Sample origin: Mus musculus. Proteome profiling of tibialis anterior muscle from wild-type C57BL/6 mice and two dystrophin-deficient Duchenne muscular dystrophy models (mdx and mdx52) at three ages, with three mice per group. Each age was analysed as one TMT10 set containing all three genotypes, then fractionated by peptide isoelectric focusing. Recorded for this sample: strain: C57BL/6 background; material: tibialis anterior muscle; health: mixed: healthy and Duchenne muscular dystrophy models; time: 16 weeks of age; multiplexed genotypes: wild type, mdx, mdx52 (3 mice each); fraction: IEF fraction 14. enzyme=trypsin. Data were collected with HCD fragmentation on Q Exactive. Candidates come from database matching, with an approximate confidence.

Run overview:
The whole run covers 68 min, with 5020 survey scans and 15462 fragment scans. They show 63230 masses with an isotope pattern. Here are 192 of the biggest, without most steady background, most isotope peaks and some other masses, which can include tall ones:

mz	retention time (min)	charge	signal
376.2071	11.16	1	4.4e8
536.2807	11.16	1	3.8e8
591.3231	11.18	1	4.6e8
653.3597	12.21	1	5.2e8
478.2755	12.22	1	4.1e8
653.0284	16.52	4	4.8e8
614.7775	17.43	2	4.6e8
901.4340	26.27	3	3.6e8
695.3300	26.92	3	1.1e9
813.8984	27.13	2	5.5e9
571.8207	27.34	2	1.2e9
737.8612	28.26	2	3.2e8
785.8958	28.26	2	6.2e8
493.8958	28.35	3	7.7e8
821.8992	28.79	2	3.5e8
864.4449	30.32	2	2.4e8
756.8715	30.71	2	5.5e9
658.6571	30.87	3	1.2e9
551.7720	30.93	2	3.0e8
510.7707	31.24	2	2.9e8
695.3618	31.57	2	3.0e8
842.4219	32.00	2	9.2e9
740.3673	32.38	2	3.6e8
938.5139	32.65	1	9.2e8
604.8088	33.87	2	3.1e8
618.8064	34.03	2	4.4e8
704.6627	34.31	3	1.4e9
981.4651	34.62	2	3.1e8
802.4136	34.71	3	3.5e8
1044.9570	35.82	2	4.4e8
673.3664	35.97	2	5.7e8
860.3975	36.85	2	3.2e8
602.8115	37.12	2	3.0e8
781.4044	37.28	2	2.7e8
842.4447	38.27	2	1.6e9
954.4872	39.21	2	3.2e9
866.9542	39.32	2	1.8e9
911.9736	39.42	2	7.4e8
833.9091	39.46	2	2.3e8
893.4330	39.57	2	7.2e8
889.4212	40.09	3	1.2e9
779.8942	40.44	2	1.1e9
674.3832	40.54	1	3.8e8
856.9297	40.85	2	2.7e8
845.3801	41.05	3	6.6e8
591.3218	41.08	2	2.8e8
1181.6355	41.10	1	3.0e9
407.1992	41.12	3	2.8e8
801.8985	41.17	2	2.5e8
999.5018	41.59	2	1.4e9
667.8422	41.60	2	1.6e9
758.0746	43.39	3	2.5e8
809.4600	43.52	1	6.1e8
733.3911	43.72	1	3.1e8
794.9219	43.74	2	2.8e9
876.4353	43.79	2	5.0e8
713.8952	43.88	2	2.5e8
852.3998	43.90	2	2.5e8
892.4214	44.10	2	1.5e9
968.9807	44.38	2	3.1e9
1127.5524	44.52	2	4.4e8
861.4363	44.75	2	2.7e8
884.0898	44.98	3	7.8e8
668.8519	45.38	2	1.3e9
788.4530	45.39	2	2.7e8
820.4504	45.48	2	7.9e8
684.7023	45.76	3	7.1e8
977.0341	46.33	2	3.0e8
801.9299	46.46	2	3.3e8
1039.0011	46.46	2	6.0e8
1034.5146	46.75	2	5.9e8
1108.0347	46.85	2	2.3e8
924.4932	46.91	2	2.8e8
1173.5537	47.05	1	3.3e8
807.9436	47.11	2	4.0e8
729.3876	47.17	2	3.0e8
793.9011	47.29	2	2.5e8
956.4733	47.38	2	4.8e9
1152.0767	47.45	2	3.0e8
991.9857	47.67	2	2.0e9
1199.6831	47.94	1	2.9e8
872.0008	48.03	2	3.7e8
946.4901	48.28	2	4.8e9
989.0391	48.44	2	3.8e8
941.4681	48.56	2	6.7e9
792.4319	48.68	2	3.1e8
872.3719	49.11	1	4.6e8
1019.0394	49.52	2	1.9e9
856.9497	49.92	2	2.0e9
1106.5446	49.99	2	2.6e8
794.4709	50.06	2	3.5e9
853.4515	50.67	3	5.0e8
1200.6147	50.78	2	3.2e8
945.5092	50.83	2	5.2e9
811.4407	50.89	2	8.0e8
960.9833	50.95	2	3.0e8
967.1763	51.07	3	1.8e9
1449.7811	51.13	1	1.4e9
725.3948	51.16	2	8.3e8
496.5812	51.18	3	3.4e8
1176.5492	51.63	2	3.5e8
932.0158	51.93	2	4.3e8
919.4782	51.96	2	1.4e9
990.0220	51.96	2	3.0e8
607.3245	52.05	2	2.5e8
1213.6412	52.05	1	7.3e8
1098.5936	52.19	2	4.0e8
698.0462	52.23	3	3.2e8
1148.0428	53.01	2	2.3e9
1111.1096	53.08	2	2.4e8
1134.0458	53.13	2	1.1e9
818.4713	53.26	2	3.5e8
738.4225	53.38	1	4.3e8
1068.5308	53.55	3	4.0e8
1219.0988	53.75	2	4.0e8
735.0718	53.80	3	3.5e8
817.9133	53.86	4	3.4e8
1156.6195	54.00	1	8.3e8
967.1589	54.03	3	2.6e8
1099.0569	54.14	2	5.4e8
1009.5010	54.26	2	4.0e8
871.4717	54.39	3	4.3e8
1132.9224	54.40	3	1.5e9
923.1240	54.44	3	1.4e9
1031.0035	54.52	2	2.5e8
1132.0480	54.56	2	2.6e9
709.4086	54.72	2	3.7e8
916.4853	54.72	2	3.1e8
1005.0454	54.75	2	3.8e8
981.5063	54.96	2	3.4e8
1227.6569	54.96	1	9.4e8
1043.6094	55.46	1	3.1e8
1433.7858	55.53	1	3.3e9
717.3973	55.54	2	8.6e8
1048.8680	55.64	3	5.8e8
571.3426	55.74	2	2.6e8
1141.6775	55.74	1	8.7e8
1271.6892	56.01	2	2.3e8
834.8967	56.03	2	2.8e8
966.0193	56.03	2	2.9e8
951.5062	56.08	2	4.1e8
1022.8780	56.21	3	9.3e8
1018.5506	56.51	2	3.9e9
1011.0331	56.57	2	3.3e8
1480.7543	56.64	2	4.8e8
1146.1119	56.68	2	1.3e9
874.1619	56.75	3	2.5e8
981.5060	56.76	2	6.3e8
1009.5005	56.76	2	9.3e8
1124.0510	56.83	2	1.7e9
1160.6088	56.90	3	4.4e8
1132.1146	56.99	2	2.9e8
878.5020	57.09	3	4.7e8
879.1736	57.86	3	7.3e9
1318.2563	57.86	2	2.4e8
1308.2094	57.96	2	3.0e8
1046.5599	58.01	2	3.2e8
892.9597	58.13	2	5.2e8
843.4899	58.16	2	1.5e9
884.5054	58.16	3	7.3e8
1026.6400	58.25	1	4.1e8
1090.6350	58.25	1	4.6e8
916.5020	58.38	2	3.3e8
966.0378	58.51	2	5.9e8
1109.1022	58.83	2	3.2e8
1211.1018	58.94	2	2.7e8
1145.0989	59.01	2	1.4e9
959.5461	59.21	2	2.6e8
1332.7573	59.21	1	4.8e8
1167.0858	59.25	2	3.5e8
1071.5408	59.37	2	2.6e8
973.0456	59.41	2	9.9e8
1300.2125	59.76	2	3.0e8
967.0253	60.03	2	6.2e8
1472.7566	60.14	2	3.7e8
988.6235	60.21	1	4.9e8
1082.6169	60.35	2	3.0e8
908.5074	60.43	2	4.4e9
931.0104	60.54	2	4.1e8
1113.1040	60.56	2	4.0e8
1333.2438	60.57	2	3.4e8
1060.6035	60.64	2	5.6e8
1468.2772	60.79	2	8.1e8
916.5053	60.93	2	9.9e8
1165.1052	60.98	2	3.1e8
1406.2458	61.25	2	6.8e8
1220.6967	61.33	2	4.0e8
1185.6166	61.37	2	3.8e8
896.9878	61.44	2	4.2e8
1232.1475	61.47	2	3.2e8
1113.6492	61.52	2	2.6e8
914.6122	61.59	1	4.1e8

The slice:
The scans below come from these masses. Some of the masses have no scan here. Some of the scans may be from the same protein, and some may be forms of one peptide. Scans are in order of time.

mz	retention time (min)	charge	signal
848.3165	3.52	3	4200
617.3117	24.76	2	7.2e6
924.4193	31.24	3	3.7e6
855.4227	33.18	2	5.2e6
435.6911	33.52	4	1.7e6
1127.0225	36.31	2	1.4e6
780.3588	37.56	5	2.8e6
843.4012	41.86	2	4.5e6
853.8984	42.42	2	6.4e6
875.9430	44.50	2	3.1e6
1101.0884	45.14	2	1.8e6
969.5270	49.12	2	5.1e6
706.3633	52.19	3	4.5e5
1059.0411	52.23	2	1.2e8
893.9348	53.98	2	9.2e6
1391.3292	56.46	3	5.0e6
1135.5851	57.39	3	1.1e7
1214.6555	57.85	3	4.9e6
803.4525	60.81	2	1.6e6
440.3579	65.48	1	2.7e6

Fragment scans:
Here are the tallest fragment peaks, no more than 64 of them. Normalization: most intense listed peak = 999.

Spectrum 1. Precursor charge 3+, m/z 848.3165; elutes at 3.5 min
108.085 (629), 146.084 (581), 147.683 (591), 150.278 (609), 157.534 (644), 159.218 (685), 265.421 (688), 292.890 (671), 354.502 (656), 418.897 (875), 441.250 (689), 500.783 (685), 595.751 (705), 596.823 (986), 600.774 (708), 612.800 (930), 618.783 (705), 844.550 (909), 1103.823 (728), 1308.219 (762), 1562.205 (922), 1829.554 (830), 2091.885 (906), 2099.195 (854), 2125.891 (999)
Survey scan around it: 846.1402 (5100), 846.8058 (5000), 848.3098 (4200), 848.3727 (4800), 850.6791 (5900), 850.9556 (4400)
Best hit: no confident match

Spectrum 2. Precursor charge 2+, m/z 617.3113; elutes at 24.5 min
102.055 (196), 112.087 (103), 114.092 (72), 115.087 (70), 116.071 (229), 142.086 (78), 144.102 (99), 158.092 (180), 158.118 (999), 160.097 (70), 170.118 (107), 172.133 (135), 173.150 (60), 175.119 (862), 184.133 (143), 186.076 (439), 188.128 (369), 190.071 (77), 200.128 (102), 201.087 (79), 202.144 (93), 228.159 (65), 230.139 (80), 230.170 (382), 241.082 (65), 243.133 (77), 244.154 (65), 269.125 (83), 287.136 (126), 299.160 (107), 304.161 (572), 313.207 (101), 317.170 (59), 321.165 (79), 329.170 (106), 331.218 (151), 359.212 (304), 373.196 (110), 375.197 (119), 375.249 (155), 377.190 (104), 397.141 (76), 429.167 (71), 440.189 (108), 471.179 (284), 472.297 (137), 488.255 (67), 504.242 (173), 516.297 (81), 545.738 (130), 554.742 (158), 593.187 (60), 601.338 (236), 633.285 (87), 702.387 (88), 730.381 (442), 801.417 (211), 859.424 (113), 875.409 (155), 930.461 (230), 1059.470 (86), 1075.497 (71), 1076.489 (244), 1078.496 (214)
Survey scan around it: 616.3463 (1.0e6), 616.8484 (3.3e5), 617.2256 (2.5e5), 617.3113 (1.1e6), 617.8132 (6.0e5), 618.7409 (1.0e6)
Best hit: (+229.16)-EIEEEAER - very high, 99%
Protein: Inner centromere protein (Incenp, Q9WU62)
Marked peaks: 175.119 y1, 304.161 y2, 730.381 b4, 230.170 cleaved tag, 359.212 b1, 601.338 b3, 930.461 b6, 102.055 immonium E, 158.092 y1-NH3, 504.242 y4, 875.409 y7, 331.218 a1, 472.297 b2, 287.136 y2-NH3, 375.197 y3, 859.424 b5, 112.087 immonium R-NH3, 702.387 a4, 633.285 y5

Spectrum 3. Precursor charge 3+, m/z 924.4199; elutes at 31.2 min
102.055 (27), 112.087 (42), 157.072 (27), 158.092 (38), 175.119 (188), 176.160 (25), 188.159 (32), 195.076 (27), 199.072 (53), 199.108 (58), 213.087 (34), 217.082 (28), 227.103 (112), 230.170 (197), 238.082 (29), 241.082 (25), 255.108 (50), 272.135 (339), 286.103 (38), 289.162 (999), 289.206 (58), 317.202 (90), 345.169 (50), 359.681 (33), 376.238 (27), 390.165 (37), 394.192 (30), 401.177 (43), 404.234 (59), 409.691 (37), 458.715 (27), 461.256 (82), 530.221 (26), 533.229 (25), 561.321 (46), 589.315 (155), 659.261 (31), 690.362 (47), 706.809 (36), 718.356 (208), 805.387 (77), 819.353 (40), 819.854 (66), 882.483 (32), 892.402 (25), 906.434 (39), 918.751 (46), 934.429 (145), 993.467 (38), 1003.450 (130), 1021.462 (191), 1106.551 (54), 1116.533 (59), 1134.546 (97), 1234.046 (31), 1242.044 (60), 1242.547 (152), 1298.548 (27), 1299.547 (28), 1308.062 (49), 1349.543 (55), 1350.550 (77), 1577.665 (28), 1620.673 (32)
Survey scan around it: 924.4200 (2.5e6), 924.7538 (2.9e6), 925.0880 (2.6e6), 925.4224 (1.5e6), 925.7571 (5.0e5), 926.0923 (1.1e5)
Best hit: (+229.16)-SSGQESESIPEYTAEEEREDNR - very high, 99%
Protein: Protein prune homolog 2 (Prune2, Q52KR3)
Marked peaks: 289.162 y2, 272.135 y2-NH3, 718.356 b5, 230.170 cleaved tag, 1021.462 b8, 175.119 y1, 589.315 b4, 1242.547 b20^2+ M+1, 934.429 b7, 1003.450 b8-H2O, 227.103 internal-PE, 1134.546 b9, 317.202 b1, 461.256 b3, 805.387 b6, 819.854 y13^2+ M+1, 1242.044 b20^2+, 404.234 b2, 1116.533 b9-H2O, 199.108 internal-PE-CO, 289.206 a1, 1106.551 a9, 199.072 internal-ES-H2O, 345.169 y5^2+, 690.362 a5, 561.321 a4, 918.751 prec-NH3^3+, 401.177 y6-NH3^2+, 112.087 immonium R-NH3, 819.353 y13^2+, 906.434 a7, 158.092 y1-NH3, 993.467 a8, 409.691 y6^2+, 390.165 internal-PEY, 1620.673 y13-NH3, 217.082 internal-ES, 376.238 a2, 102.055 immonium E, 530.221 y8-NH3^2+, 533.229 y4

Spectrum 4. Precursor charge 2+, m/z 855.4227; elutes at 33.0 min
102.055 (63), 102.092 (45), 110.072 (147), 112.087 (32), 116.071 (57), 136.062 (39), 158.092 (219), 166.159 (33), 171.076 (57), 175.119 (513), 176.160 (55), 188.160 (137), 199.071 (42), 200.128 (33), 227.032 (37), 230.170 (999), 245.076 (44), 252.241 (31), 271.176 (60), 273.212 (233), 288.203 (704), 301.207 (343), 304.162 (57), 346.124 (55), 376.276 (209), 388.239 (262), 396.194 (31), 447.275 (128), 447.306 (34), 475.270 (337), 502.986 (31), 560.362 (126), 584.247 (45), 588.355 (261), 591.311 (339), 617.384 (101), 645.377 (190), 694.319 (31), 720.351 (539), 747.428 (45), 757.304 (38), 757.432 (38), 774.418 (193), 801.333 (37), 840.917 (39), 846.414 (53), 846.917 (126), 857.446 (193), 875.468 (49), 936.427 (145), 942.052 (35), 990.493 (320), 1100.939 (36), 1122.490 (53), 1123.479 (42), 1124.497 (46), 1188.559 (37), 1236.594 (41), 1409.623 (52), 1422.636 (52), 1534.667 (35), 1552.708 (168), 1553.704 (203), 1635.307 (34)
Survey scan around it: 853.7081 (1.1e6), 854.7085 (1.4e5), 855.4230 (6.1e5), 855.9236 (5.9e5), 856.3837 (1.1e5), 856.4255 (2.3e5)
Best hit: (+229.16)-ASSLGETDESSELR - very high, 99%
Protein: Serine/threonine-protein kinase N2 (Pkn2, Q8BWW9)
Marked peaks: 230.170 cleaved tag, 288.203 y2, 720.351 y6, 175.119 y1, 301.207 b1, 591.311 y5, 475.270 b3, 990.493 b8, 388.239 b2, 588.355 b4, 273.212 a1, 158.092 y1-NH3, 774.418 b6, 645.377 b5, 936.427 y8, 447.275 a3, 560.362 a4, 846.917 prec-NH3^2+, 617.384 a5, 102.055 immonium E, 271.176 y2-NH3, 346.124 internal-ETD, 1122.490 y10, 846.414 prec-H2O^2+, 1422.636 b12, 875.468 b7, 245.076 internal-DE, 1188.559 b10-H2O, 112.087 immonium R-NH3

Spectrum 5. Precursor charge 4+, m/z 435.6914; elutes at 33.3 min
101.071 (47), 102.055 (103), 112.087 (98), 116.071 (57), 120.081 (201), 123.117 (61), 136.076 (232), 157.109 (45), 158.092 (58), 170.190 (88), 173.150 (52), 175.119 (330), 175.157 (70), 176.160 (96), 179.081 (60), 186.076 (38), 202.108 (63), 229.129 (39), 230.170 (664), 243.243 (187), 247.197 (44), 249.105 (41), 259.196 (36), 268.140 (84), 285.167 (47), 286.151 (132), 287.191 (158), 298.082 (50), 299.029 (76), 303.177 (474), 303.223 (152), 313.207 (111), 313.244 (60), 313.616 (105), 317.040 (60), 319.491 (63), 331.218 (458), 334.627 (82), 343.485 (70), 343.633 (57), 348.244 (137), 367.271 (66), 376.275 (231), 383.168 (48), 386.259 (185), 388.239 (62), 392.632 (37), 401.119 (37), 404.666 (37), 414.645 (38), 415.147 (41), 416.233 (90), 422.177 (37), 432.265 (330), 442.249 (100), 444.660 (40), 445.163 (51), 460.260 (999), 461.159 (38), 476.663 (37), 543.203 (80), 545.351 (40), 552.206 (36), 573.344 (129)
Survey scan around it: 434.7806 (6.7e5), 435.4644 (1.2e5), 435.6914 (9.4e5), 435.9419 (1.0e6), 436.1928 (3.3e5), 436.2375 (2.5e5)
Best hit: (+229.16)-TELSQSDM(+15.99)FDQR with a calcium ion in place of two protons (+37.947 Da) (unlocalised) - high, 90%
Protein: Eukaryotic peptide chain release factor subunit 1 (Etf1, Q8BWY3)
Marked peaks: 460.260 b2, 230.170 cleaved tag, 303.177 y2, 331.218 b1, 432.265 a2, 175.119 y1, 120.081 immonium F, 303.223 a1, 286.151 y2-NH3, 573.344 b3, 102.055 immonium E, 442.249 b2-H2O, 112.087 immonium R-NH3, 158.092 y1-NH3, 101.071 immonium Q, 285.167 y2-H2O, 157.109 y1-H2O, 444.660 y7-CH4SO^2+, 545.351 a3, 476.663 y7^2+

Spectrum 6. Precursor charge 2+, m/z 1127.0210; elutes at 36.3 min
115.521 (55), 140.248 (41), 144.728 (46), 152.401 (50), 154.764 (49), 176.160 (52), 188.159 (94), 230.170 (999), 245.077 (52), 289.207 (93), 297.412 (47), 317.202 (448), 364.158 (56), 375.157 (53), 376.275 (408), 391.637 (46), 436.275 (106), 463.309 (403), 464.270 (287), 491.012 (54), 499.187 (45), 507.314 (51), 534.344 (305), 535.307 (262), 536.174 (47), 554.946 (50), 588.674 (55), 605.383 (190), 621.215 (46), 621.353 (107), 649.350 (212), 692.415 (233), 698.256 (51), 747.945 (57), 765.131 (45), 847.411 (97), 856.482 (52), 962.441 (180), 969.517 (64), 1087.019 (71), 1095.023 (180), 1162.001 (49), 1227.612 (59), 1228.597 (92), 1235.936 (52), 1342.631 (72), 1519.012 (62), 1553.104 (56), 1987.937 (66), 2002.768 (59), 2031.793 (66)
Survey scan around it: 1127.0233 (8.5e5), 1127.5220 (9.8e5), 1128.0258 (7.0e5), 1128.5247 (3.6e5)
Best hit: (+229.16)-SFANM(+15.99)DDEENYSAASK(+229.16) - very high, 99%
Protein: Centromere/kinetochore protein zw10 homolog (Zw10, O54692)
Marked peaks: 230.170 cleaved tag, 317.202 b1, 376.275 y1, 463.309 y2, 534.344 y3, 464.270 b2, 535.307 b3, 692.415 y5, 649.350 b4, 605.383 y4, 962.441 b7-CH4SO, 1095.023 prec-CH4SO^2+, 621.353 a4, 436.275 a2, 847.411 b6-CH4SO, 289.207 a1, 1342.631 y10, 969.517 y7, 1227.612 y9, 245.077 internal-DE, 507.314 a3

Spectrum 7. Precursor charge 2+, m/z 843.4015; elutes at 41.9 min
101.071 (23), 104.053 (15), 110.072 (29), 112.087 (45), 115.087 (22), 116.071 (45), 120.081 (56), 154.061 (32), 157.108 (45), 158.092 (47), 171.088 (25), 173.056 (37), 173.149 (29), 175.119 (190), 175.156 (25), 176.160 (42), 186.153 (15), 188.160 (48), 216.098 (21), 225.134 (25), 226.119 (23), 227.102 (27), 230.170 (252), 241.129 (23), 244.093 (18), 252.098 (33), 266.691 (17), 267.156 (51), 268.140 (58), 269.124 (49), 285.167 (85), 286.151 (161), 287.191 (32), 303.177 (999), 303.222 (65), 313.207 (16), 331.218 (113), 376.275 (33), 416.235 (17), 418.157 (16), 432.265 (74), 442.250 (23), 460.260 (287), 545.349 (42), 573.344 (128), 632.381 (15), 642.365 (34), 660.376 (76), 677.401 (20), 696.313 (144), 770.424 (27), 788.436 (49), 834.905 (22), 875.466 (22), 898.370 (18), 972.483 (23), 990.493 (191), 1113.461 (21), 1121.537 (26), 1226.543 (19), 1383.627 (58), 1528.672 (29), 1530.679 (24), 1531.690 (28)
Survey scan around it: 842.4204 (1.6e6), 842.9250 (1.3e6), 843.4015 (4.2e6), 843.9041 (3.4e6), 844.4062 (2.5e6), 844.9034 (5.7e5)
Relative to scan 5, this peptide measures about 53.95 Da lighter. The peaks in common include that scan's b1, b2, b3, y1 and y2.
Best hit: (+229.16)-TELSQSDMFDQR - very high, 99%
Protein: Eukaryotic peptide chain release factor subunit 1 (Etf1, Q8BWY3)
Marked peaks: 303.177 y2, 460.260 b2, 230.170 cleaved tag, 990.493 b7, 175.119 y1, 286.151 y2-NH3, 696.313 y5, 573.344 b3, 331.218 b1, 285.167 y2-H2O, 660.376 b4, 432.265 a2, 303.222 a1, 1383.627 b10, 120.081 immonium F, 788.436 b5, 158.092 y1-NH3, 112.087 immonium R-NH3, 157.108 y1-H2O, 545.349 a3, 642.365 b4-H2O, 770.424 b5-H2O, 1121.537 b8, 442.250 b2-H2O, 972.483 b7-H2O, 101.071 immonium Q, 875.466 b6, 1113.461 y9, 216.098 internal-SQ, 1226.543 y10, 244.093 internal-DQ, 898.370 y7, 418.157 internal-SQSD, 632.381 a4, 104.053 immonium M

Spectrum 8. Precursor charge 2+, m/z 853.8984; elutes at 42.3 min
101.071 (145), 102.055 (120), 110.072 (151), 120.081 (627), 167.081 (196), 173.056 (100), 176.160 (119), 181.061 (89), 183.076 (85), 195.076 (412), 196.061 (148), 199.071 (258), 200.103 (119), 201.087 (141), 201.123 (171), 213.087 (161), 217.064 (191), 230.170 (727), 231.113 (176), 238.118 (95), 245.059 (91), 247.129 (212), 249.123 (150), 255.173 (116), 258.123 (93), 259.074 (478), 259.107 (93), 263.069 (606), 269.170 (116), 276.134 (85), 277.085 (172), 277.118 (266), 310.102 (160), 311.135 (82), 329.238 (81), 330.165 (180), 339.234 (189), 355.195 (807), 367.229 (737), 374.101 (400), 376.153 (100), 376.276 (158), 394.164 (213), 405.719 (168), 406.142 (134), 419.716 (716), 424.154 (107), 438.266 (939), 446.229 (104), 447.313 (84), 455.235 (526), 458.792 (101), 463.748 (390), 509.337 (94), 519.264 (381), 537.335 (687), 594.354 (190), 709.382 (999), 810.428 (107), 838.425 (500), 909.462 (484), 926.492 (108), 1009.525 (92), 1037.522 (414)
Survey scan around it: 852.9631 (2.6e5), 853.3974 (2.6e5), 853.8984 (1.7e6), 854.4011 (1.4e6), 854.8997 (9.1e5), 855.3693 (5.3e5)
Best hit: (+229.16)-HAVGDEAQFEM(+15.99)DI - very high, 99%
Protein: Eukaryotic translation initiation factor 4E-binding protein 2 (Eif4ebp2, P70445)
Marked peaks: 709.382 b5, 438.266 b2, 367.229 b1, 230.170 cleaved tag, 419.716 b6^2+, 537.335 b3, 120.081 immonium F, 263.069 internal-M(+15.99)D, 455.235 b7^2+, 838.425 b6, 909.462 b7, 259.074 internal-EM(+15.99)-H2O, 1037.522 b8, 519.264 b8^2+, 277.118 internal-FE, 394.164 y3, 247.129 y2, 594.354 b4, 339.234 a1, 330.165 y3-CH4SO, 277.085 internal-EM(+15.99), 110.072 immonium H, 249.123 internal-FE-CO, 101.071 immonium Q, 201.087 internal-EA, 406.142 internal-FEM(+15.99)-H2O, 102.055 immonium E, 200.103 internal-AQ, 810.428 a6, 424.154 internal-FEM(+15.99), 446.229 b7-H2O^2+, 173.056 internal-GD, 376.153 y3-H2O, 509.337 a3, 259.107 internal-FE-H2O, 1009.525 a8, 276.134 internal-QF, 183.076 internal-EA-H2O

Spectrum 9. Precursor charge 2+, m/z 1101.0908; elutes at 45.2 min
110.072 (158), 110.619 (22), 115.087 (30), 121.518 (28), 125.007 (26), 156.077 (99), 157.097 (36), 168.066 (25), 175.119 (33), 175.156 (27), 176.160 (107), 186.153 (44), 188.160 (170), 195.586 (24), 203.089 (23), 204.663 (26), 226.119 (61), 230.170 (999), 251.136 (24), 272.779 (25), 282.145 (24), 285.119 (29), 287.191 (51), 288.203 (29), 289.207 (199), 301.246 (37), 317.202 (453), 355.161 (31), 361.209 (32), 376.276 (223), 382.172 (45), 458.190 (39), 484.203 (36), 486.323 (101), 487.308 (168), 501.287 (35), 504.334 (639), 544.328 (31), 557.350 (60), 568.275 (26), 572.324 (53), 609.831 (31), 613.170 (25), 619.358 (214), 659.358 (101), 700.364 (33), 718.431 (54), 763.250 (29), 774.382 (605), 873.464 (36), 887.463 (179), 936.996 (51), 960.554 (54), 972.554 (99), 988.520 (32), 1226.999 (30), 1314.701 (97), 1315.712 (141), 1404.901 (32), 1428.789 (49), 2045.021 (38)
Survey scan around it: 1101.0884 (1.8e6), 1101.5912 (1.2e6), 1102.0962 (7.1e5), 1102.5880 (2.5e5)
Best hit: (+229.16)-SPSASDLPQEELVDQK(+229.16) - very high, 99%
Protein: Complement factor I (Cfi, Q61129)
Marked peaks: 230.170 cleaved tag, 504.334 y2, 774.382 b6, 317.202 b1, 376.276 y1, 619.358 y3, 289.207 a1, 887.463 b7, 487.308 y2-NH3, 1315.712 y9 M+1, 659.358 b5, 486.323 y2-H2O, 1314.701 y9, 226.119 internal-PQ, 960.554 y6, 718.431 y4, 572.324 b4, 458.190 internal-PSASD, 484.203 internal-PQEE, 501.287 b3, 355.161 internal-PQE, 544.328 a4

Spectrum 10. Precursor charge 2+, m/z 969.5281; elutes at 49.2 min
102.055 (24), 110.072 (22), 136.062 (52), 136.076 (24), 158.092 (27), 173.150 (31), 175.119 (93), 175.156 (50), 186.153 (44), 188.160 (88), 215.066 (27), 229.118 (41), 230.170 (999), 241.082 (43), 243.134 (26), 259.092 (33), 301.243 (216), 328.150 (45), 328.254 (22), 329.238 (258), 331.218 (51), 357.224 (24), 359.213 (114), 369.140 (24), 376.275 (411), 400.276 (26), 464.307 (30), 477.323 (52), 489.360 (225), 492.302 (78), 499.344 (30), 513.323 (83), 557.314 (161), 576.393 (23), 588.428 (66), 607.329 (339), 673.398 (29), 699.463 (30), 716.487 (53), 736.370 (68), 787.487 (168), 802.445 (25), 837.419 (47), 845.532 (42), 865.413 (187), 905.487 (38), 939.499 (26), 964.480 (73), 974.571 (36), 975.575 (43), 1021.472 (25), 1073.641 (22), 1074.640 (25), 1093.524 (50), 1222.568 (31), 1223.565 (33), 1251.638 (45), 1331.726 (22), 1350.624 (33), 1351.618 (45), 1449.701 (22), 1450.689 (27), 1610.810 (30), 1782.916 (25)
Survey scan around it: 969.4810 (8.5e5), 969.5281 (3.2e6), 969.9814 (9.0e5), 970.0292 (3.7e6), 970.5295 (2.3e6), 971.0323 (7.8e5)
Best hit: (+229.16)-VYDEEVEEQVLK(+229.16) - very high, 99%
Protein: WASH complex subunit 2 (Washc2, Q6PGL7)
Marked peaks: 230.170 cleaved tag, 376.275 y1, 607.329 b3, 329.238 b1, 489.360 y2, 301.243 a1, 865.413 b5, 492.302 b2, 964.480 b6, 736.370 b4, 588.428 y3, 716.487 y4, 1093.524 b7, 837.419 a5, 1351.618 b9 M+1, 975.575 y6 M+1, 241.082 internal-EE-H2O, 845.532 y5, 229.118 internal-EV, 974.571 y6, 1223.565 b8 M+1, 1350.624 b9, 259.092 internal-EE, 1222.568 b8, 699.463 y4-NH3, 464.307 a2, 1074.640 y7 M+1, 136.076 immonium Y, 102.055 immonium E, 1073.641 y7, 1449.701 b10, 1331.726 y9

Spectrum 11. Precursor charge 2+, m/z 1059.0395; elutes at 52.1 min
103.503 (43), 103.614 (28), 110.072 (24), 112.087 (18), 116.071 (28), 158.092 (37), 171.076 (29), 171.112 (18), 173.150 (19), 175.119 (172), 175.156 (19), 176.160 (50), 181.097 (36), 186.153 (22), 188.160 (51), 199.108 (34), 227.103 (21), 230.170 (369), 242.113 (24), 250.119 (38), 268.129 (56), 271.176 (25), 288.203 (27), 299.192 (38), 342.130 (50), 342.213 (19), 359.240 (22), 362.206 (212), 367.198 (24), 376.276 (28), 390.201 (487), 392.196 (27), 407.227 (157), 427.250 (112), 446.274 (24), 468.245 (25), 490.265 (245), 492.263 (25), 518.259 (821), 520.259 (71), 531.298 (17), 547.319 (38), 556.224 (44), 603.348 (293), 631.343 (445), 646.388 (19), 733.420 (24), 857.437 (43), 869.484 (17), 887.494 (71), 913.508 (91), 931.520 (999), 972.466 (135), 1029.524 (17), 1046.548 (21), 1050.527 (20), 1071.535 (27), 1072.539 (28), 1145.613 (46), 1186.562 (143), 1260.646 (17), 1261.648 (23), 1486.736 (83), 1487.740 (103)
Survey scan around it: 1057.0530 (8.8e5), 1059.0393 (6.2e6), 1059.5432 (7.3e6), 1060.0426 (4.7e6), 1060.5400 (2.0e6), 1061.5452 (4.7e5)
Best hit: (+229.16)-C(+57.02)QLPEDVDPTSVTSALR - very high, 99%
Protein: Heat shock protein beta-7 (Hspb7, P35385)
Marked peaks: 931.520 y9, 518.259 b2, 390.201 b1, 631.343 b3, 230.170 cleaved tag, 603.348 a3, 490.265 a2, 362.206 a1, 175.119 y1, 1186.562 b8, 972.466 b6, 1487.740 y14 M+1, 913.508 y9-H2O, 1486.736 y14, 342.130 internal-PED, 1145.613 y11, 556.224 internal-PEDVD, 857.437 b5, 547.319 y5, 158.092 y1-NH3, 181.097 internal-PT-H2O, 199.108 internal-PT, 1072.539 b7 M+1, 288.203 y2, 1071.535 b7, 468.245 internal-QLPE, 271.176 y2-NH3, 446.274 y4, 733.420 y7, 1261.648 y12 M+1, 359.240 y3, 1046.548 y10, 227.103 internal-PE, 1050.527 prec-NH3^2+, 646.388 y6, 342.213 y3-NH3, 112.087 immonium R-NH3, 171.112 internal-PT-CO, 1029.524 y10-NH3, 1260.646 y12

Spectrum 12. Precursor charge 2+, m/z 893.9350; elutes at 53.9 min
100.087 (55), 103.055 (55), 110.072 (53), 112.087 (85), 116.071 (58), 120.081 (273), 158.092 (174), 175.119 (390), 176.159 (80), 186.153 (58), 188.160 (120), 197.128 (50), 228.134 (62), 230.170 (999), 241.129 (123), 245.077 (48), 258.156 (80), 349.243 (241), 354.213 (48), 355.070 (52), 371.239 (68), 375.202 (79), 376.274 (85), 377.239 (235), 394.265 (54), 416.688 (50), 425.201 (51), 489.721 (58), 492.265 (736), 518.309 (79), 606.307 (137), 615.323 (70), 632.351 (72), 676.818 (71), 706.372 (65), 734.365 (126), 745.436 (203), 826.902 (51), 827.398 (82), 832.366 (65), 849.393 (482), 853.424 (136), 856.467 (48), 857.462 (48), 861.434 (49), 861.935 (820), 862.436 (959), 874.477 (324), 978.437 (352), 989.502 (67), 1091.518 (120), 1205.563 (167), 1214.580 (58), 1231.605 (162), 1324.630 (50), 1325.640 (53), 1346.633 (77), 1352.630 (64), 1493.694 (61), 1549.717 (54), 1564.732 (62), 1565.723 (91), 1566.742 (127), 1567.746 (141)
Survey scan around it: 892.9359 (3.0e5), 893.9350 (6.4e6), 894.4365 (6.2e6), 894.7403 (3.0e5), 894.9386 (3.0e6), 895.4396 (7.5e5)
Best hit: (+229.16)-FDNQDELNFLM(+15.99)R - very high, 99%
Protein: C-type lectin domain family 2 member D (Clec2d, Q91V08)
Marked peaks: 230.170 cleaved tag, 862.436 prec-CH4SO^2+ M+1, 861.935 prec-CH4SO^2+, 492.265 b2, 849.393 b5, 175.119 y1, 978.437 b6, 874.477 y7-CH4SO, 120.081 immonium F, 349.243 a1, 377.239 b1, 745.436 y6-CH4SO, 158.092 y1-NH3, 1205.563 b8, 1231.605 y10-CH4SO, 606.307 b3, 734.365 b4, 1091.518 b7, 112.087 immonium R-NH3, 258.156 y2-CH4SO, 518.309 y4-CH4SO, 375.202 internal-LNF, 1346.633 y11-CH4SO, 632.351 y5-CH4SO, 371.239 y3-CH4SO, 989.502 y8-CH4SO, 706.372 a4, 832.366 b5-NH3, 1352.630 b9, 1325.640 a9 M+1, 1324.630 a9

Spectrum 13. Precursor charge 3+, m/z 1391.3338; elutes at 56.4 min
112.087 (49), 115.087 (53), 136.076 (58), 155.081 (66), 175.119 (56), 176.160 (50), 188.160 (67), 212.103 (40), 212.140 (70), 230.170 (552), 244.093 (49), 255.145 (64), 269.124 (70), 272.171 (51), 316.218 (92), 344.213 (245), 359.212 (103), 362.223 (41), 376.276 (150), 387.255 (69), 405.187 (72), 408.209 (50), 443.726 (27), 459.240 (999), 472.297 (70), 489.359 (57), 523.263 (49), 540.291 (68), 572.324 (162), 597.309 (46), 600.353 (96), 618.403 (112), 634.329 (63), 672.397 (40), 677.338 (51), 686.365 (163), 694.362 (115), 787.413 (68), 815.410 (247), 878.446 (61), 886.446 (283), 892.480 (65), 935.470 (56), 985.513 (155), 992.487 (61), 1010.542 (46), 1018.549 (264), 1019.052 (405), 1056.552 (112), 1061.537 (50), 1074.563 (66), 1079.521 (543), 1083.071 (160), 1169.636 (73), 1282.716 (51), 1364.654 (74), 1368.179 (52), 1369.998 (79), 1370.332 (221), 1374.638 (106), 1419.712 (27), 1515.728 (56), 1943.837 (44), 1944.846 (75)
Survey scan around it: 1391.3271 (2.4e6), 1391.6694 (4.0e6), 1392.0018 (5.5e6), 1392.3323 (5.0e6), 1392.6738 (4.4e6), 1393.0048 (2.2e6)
Best hit: (+229.16)-NDINEAVALLTNERPGLDYGGYEPM(+15.99)DSGGPSPGPGGGPR - very high, 99%
Protein: Ubiquitin carboxyl-terminal hydrolase 24 (Usp24, B1AY13)
Marked peaks: 459.240 b2, 230.170 cleaved tag, 1079.521 y13, 886.446 b6, 815.410 b5, 344.213 b1, 1370.332 prec-CH4SO^3+ M+1, 686.365 b4, 572.324 b3, 1083.071 b18^2+, 985.513 b7, 694.362 y8, 1056.552 b8, 1374.638 y16-CH4SO, 316.218 a1, 1369.998 prec-CH4SO^3+, 1169.636 b9, 269.124 internal-GPGG, 787.413 a5, 540.291 y6, 1074.563 b18-NH3^2+, 155.081 internal-PG, 255.145 y2-NH3, 992.487 y12, 878.446 y10, 136.076 immonium Y, 935.470 y11, 175.119 y1, 677.338 y8-NH3, 272.171 y2, 1282.716 b10, 523.263 y6-NH3, 112.087 immonium R-NH3, 244.093 internal-NE, 597.309 y7, 212.103 internal-GGP

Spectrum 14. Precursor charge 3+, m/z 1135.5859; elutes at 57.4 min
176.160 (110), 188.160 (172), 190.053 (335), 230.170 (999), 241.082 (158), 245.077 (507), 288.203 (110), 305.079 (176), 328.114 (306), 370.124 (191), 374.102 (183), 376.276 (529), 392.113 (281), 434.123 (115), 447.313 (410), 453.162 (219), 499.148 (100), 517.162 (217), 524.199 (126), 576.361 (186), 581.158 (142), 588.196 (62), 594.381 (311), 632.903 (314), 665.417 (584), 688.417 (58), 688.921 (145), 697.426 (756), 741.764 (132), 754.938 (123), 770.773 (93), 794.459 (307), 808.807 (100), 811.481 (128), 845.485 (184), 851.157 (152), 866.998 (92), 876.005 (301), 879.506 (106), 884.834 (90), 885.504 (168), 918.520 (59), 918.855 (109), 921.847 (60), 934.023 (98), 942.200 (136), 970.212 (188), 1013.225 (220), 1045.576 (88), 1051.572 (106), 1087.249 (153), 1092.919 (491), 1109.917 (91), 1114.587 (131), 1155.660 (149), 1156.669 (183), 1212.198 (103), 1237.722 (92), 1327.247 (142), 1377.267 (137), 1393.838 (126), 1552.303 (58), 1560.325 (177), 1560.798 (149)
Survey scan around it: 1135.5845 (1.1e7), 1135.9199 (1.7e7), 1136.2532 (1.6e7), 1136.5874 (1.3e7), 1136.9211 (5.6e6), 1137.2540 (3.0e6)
Best hit: (+42.01)-M(+15.99)DEM(+15.99)ATTQISK(+229.16)DELDELK(+229.16)EAFAK(+229.16) - very high, 99%
Protein: Plastin-3 (Pls3, Q99K51)
Marked peaks: 230.170 cleaved tag, 697.426 y8^2+, 665.417 y4, 376.276 y1, 245.077 internal-DE, 447.313 y2, 190.053 b1, 632.903 y7^2+, 594.381 y3, 794.459 y5, 876.005 y11^2+, 392.113 internal-DEM(+15.99), 517.162 b4-CH4SO, 370.124 b3-CH4SO, 576.361 y6^2+, 374.102 internal-DEM(+15.99)-H2O, 305.079 b2, 241.082 b2-CH4SO, 1155.660 y14^2+, 581.158 b4, 1377.267 y18^2+, 811.481 y10^2+, 1393.838 y8, 754.938 y9^2+, 434.123 b3, 1212.198 y15^2+, 866.998 y11-H2O^2+, 588.196 b5-CH4SO, 688.417 y8-H2O^2+

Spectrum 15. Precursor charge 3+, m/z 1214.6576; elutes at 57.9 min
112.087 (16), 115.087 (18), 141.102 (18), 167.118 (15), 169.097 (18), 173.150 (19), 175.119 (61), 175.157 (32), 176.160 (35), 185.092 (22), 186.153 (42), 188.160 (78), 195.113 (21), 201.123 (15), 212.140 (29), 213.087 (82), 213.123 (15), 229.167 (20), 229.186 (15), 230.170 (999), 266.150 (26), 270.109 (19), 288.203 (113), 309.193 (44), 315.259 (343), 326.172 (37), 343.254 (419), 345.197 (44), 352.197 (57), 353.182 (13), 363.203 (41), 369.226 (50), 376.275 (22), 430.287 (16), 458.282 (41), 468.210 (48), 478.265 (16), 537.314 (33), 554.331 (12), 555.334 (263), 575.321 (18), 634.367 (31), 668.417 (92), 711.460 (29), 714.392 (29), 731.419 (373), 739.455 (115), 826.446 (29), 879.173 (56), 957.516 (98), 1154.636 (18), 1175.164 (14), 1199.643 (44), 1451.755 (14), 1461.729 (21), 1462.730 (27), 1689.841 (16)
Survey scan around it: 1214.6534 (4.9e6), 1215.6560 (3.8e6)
Best hit: (+229.16)-IPDLAPPASDSTVTK(+229.16)LDFDLEPEPPPAPPR selected as M+1 - high, 90%
Protein: Serine/threonine-protein kinase N2 (Pkn2, Q8BWW9)
Marked peaks: 230.170 cleaved tag, 343.254 b1, 731.419 y7, 315.259 a1, 555.334 b3, 739.455 b5, 957.516 y9, 668.417 b4, 213.087 internal-PD, 175.119 y1, 352.197 y3-NH3, 369.226 y3, 468.210 internal-PPASD, 1199.643 y11, 363.203 internal-PPPA, 326.172 internal-PDL, 537.314 y5, 634.367 y6, 714.392 y7-NH3, 711.460 a5, 1462.730 y13 M+1, 266.150 internal-APP, 185.092 internal-PD-CO, 195.113 internal-PP, 1461.729 y13, 169.097 internal-AP, 141.102 internal-AP-CO, 112.087 immonium R-NH3, 1689.841 y15, 167.118 internal-PP-CO, 201.123 internal-TV, 1451.755 y25^2+, 353.182 internal-PPAS

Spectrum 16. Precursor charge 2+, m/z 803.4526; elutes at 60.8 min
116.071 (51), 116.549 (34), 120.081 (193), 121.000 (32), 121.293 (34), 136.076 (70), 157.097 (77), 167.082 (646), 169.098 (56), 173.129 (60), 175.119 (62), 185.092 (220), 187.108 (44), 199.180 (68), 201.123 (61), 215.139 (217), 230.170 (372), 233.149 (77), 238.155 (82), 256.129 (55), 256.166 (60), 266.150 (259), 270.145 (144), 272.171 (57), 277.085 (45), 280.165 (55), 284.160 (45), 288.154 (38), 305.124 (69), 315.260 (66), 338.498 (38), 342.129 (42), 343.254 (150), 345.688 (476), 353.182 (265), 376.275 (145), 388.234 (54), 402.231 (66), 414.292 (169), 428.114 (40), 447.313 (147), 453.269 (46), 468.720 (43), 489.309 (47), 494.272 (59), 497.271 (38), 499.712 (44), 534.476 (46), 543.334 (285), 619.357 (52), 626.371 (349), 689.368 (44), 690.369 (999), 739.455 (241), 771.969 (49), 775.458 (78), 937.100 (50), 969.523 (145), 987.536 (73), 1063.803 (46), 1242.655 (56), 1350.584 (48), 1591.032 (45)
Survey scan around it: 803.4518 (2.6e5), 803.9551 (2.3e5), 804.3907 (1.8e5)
Best hit: (+229.16)-LAEM(+15.99)LPSVSSILT - very high, 99%
Protein: Geranylgeranyl transferase type-2 subunit alpha (Rabggta, Q9JHK4)
Marked peaks: 690.369 b4, 230.170 cleaved tag, 626.371 b4-CH4SO, 543.334 b3, 266.150 internal-PSV-H2O, 739.455 b5-CH4SO, 215.139 y2-H2O, 414.292 b2, 343.254 b1, 969.523 b7-H2O, 270.145 internal-SSI-H2O, 233.149 y2, 987.536 b7, 315.260 a1, 1242.655 b10-H2O, 284.160 internal-PSV, 288.154 internal-SSI

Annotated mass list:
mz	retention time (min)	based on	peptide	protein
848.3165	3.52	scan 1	no label	-
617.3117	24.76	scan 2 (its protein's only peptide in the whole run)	(+229.16)-EIEEEAER	Incenp (rests on one peptide)
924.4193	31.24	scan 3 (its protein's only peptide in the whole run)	(+229.16)-SSGQESESIPEYTAEEEREDNR	Prune2 (rests on one peptide)
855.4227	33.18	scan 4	(+229.16)-ASSLGETDESSELR	Pkn2
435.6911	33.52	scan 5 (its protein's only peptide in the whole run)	(+229.16)-TELSQSDM(+15.99)FDQR + a calcium ion in place of two protons (+37.947 Da) (site open)	Etf1 (rests on one peptide)
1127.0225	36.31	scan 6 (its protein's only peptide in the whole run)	(+229.16)-SFANM(+15.99)DDEENYSAASK(+229.16)	Zw10 (rests on one peptide)
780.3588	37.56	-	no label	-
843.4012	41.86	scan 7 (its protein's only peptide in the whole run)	(+229.16)-TELSQSDMFDQR	Etf1 (rests on one peptide)
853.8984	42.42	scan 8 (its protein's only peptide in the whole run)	(+229.16)-HAVGDEAQFEM(+15.99)DI	Eif4ebp2 (rests on one peptide)
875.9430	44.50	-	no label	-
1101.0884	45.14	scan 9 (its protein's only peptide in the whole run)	(+229.16)-SPSASDLPQEELVDQK(+229.16)	Cfi (rests on one peptide)
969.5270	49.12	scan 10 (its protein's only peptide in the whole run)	(+229.16)-VYDEEVEEQVLK(+229.16)	Washc2 (rests on one peptide)
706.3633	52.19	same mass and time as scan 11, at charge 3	(+229.16)-C(+57.02)QLPEDVDPTSVTSALR	Hspb7
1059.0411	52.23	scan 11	(+229.16)-C(+57.02)QLPEDVDPTSVTSALR	Hspb7
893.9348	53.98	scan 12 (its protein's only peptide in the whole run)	(+229.16)-FDNQDELNFLM(+15.99)R	Clec2d (rests on one peptide)
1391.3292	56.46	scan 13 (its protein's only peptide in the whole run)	(+229.16)-NDINEAVALLTNERPGLDYGGYEPM(+15.99)DSGGPSPGPGGGPR	Usp24 (rests on one peptide)
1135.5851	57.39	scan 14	(+42.01)-M(+15.99)DEM(+15.99)ATTQISK(+229.16)DELDELK(+229.16)EAFAK(+229.16)	Pls3
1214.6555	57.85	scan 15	(+229.16)-IPDLAPPASDSTVTK(+229.16)LDFDLEPEPPPAPPR selected as M+1	Pkn2
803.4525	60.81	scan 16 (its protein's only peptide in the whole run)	(+229.16)-LAEM(+15.99)LPSVSSILT	Rabggta (rests on one peptide)
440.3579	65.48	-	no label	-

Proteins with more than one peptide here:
- Scans 4 and 15: 2 peptides of Serine/threonine-protein kinase N2 (Pkn2, Q8BWW9). These scans cover residues 550-593 of its 983 residues.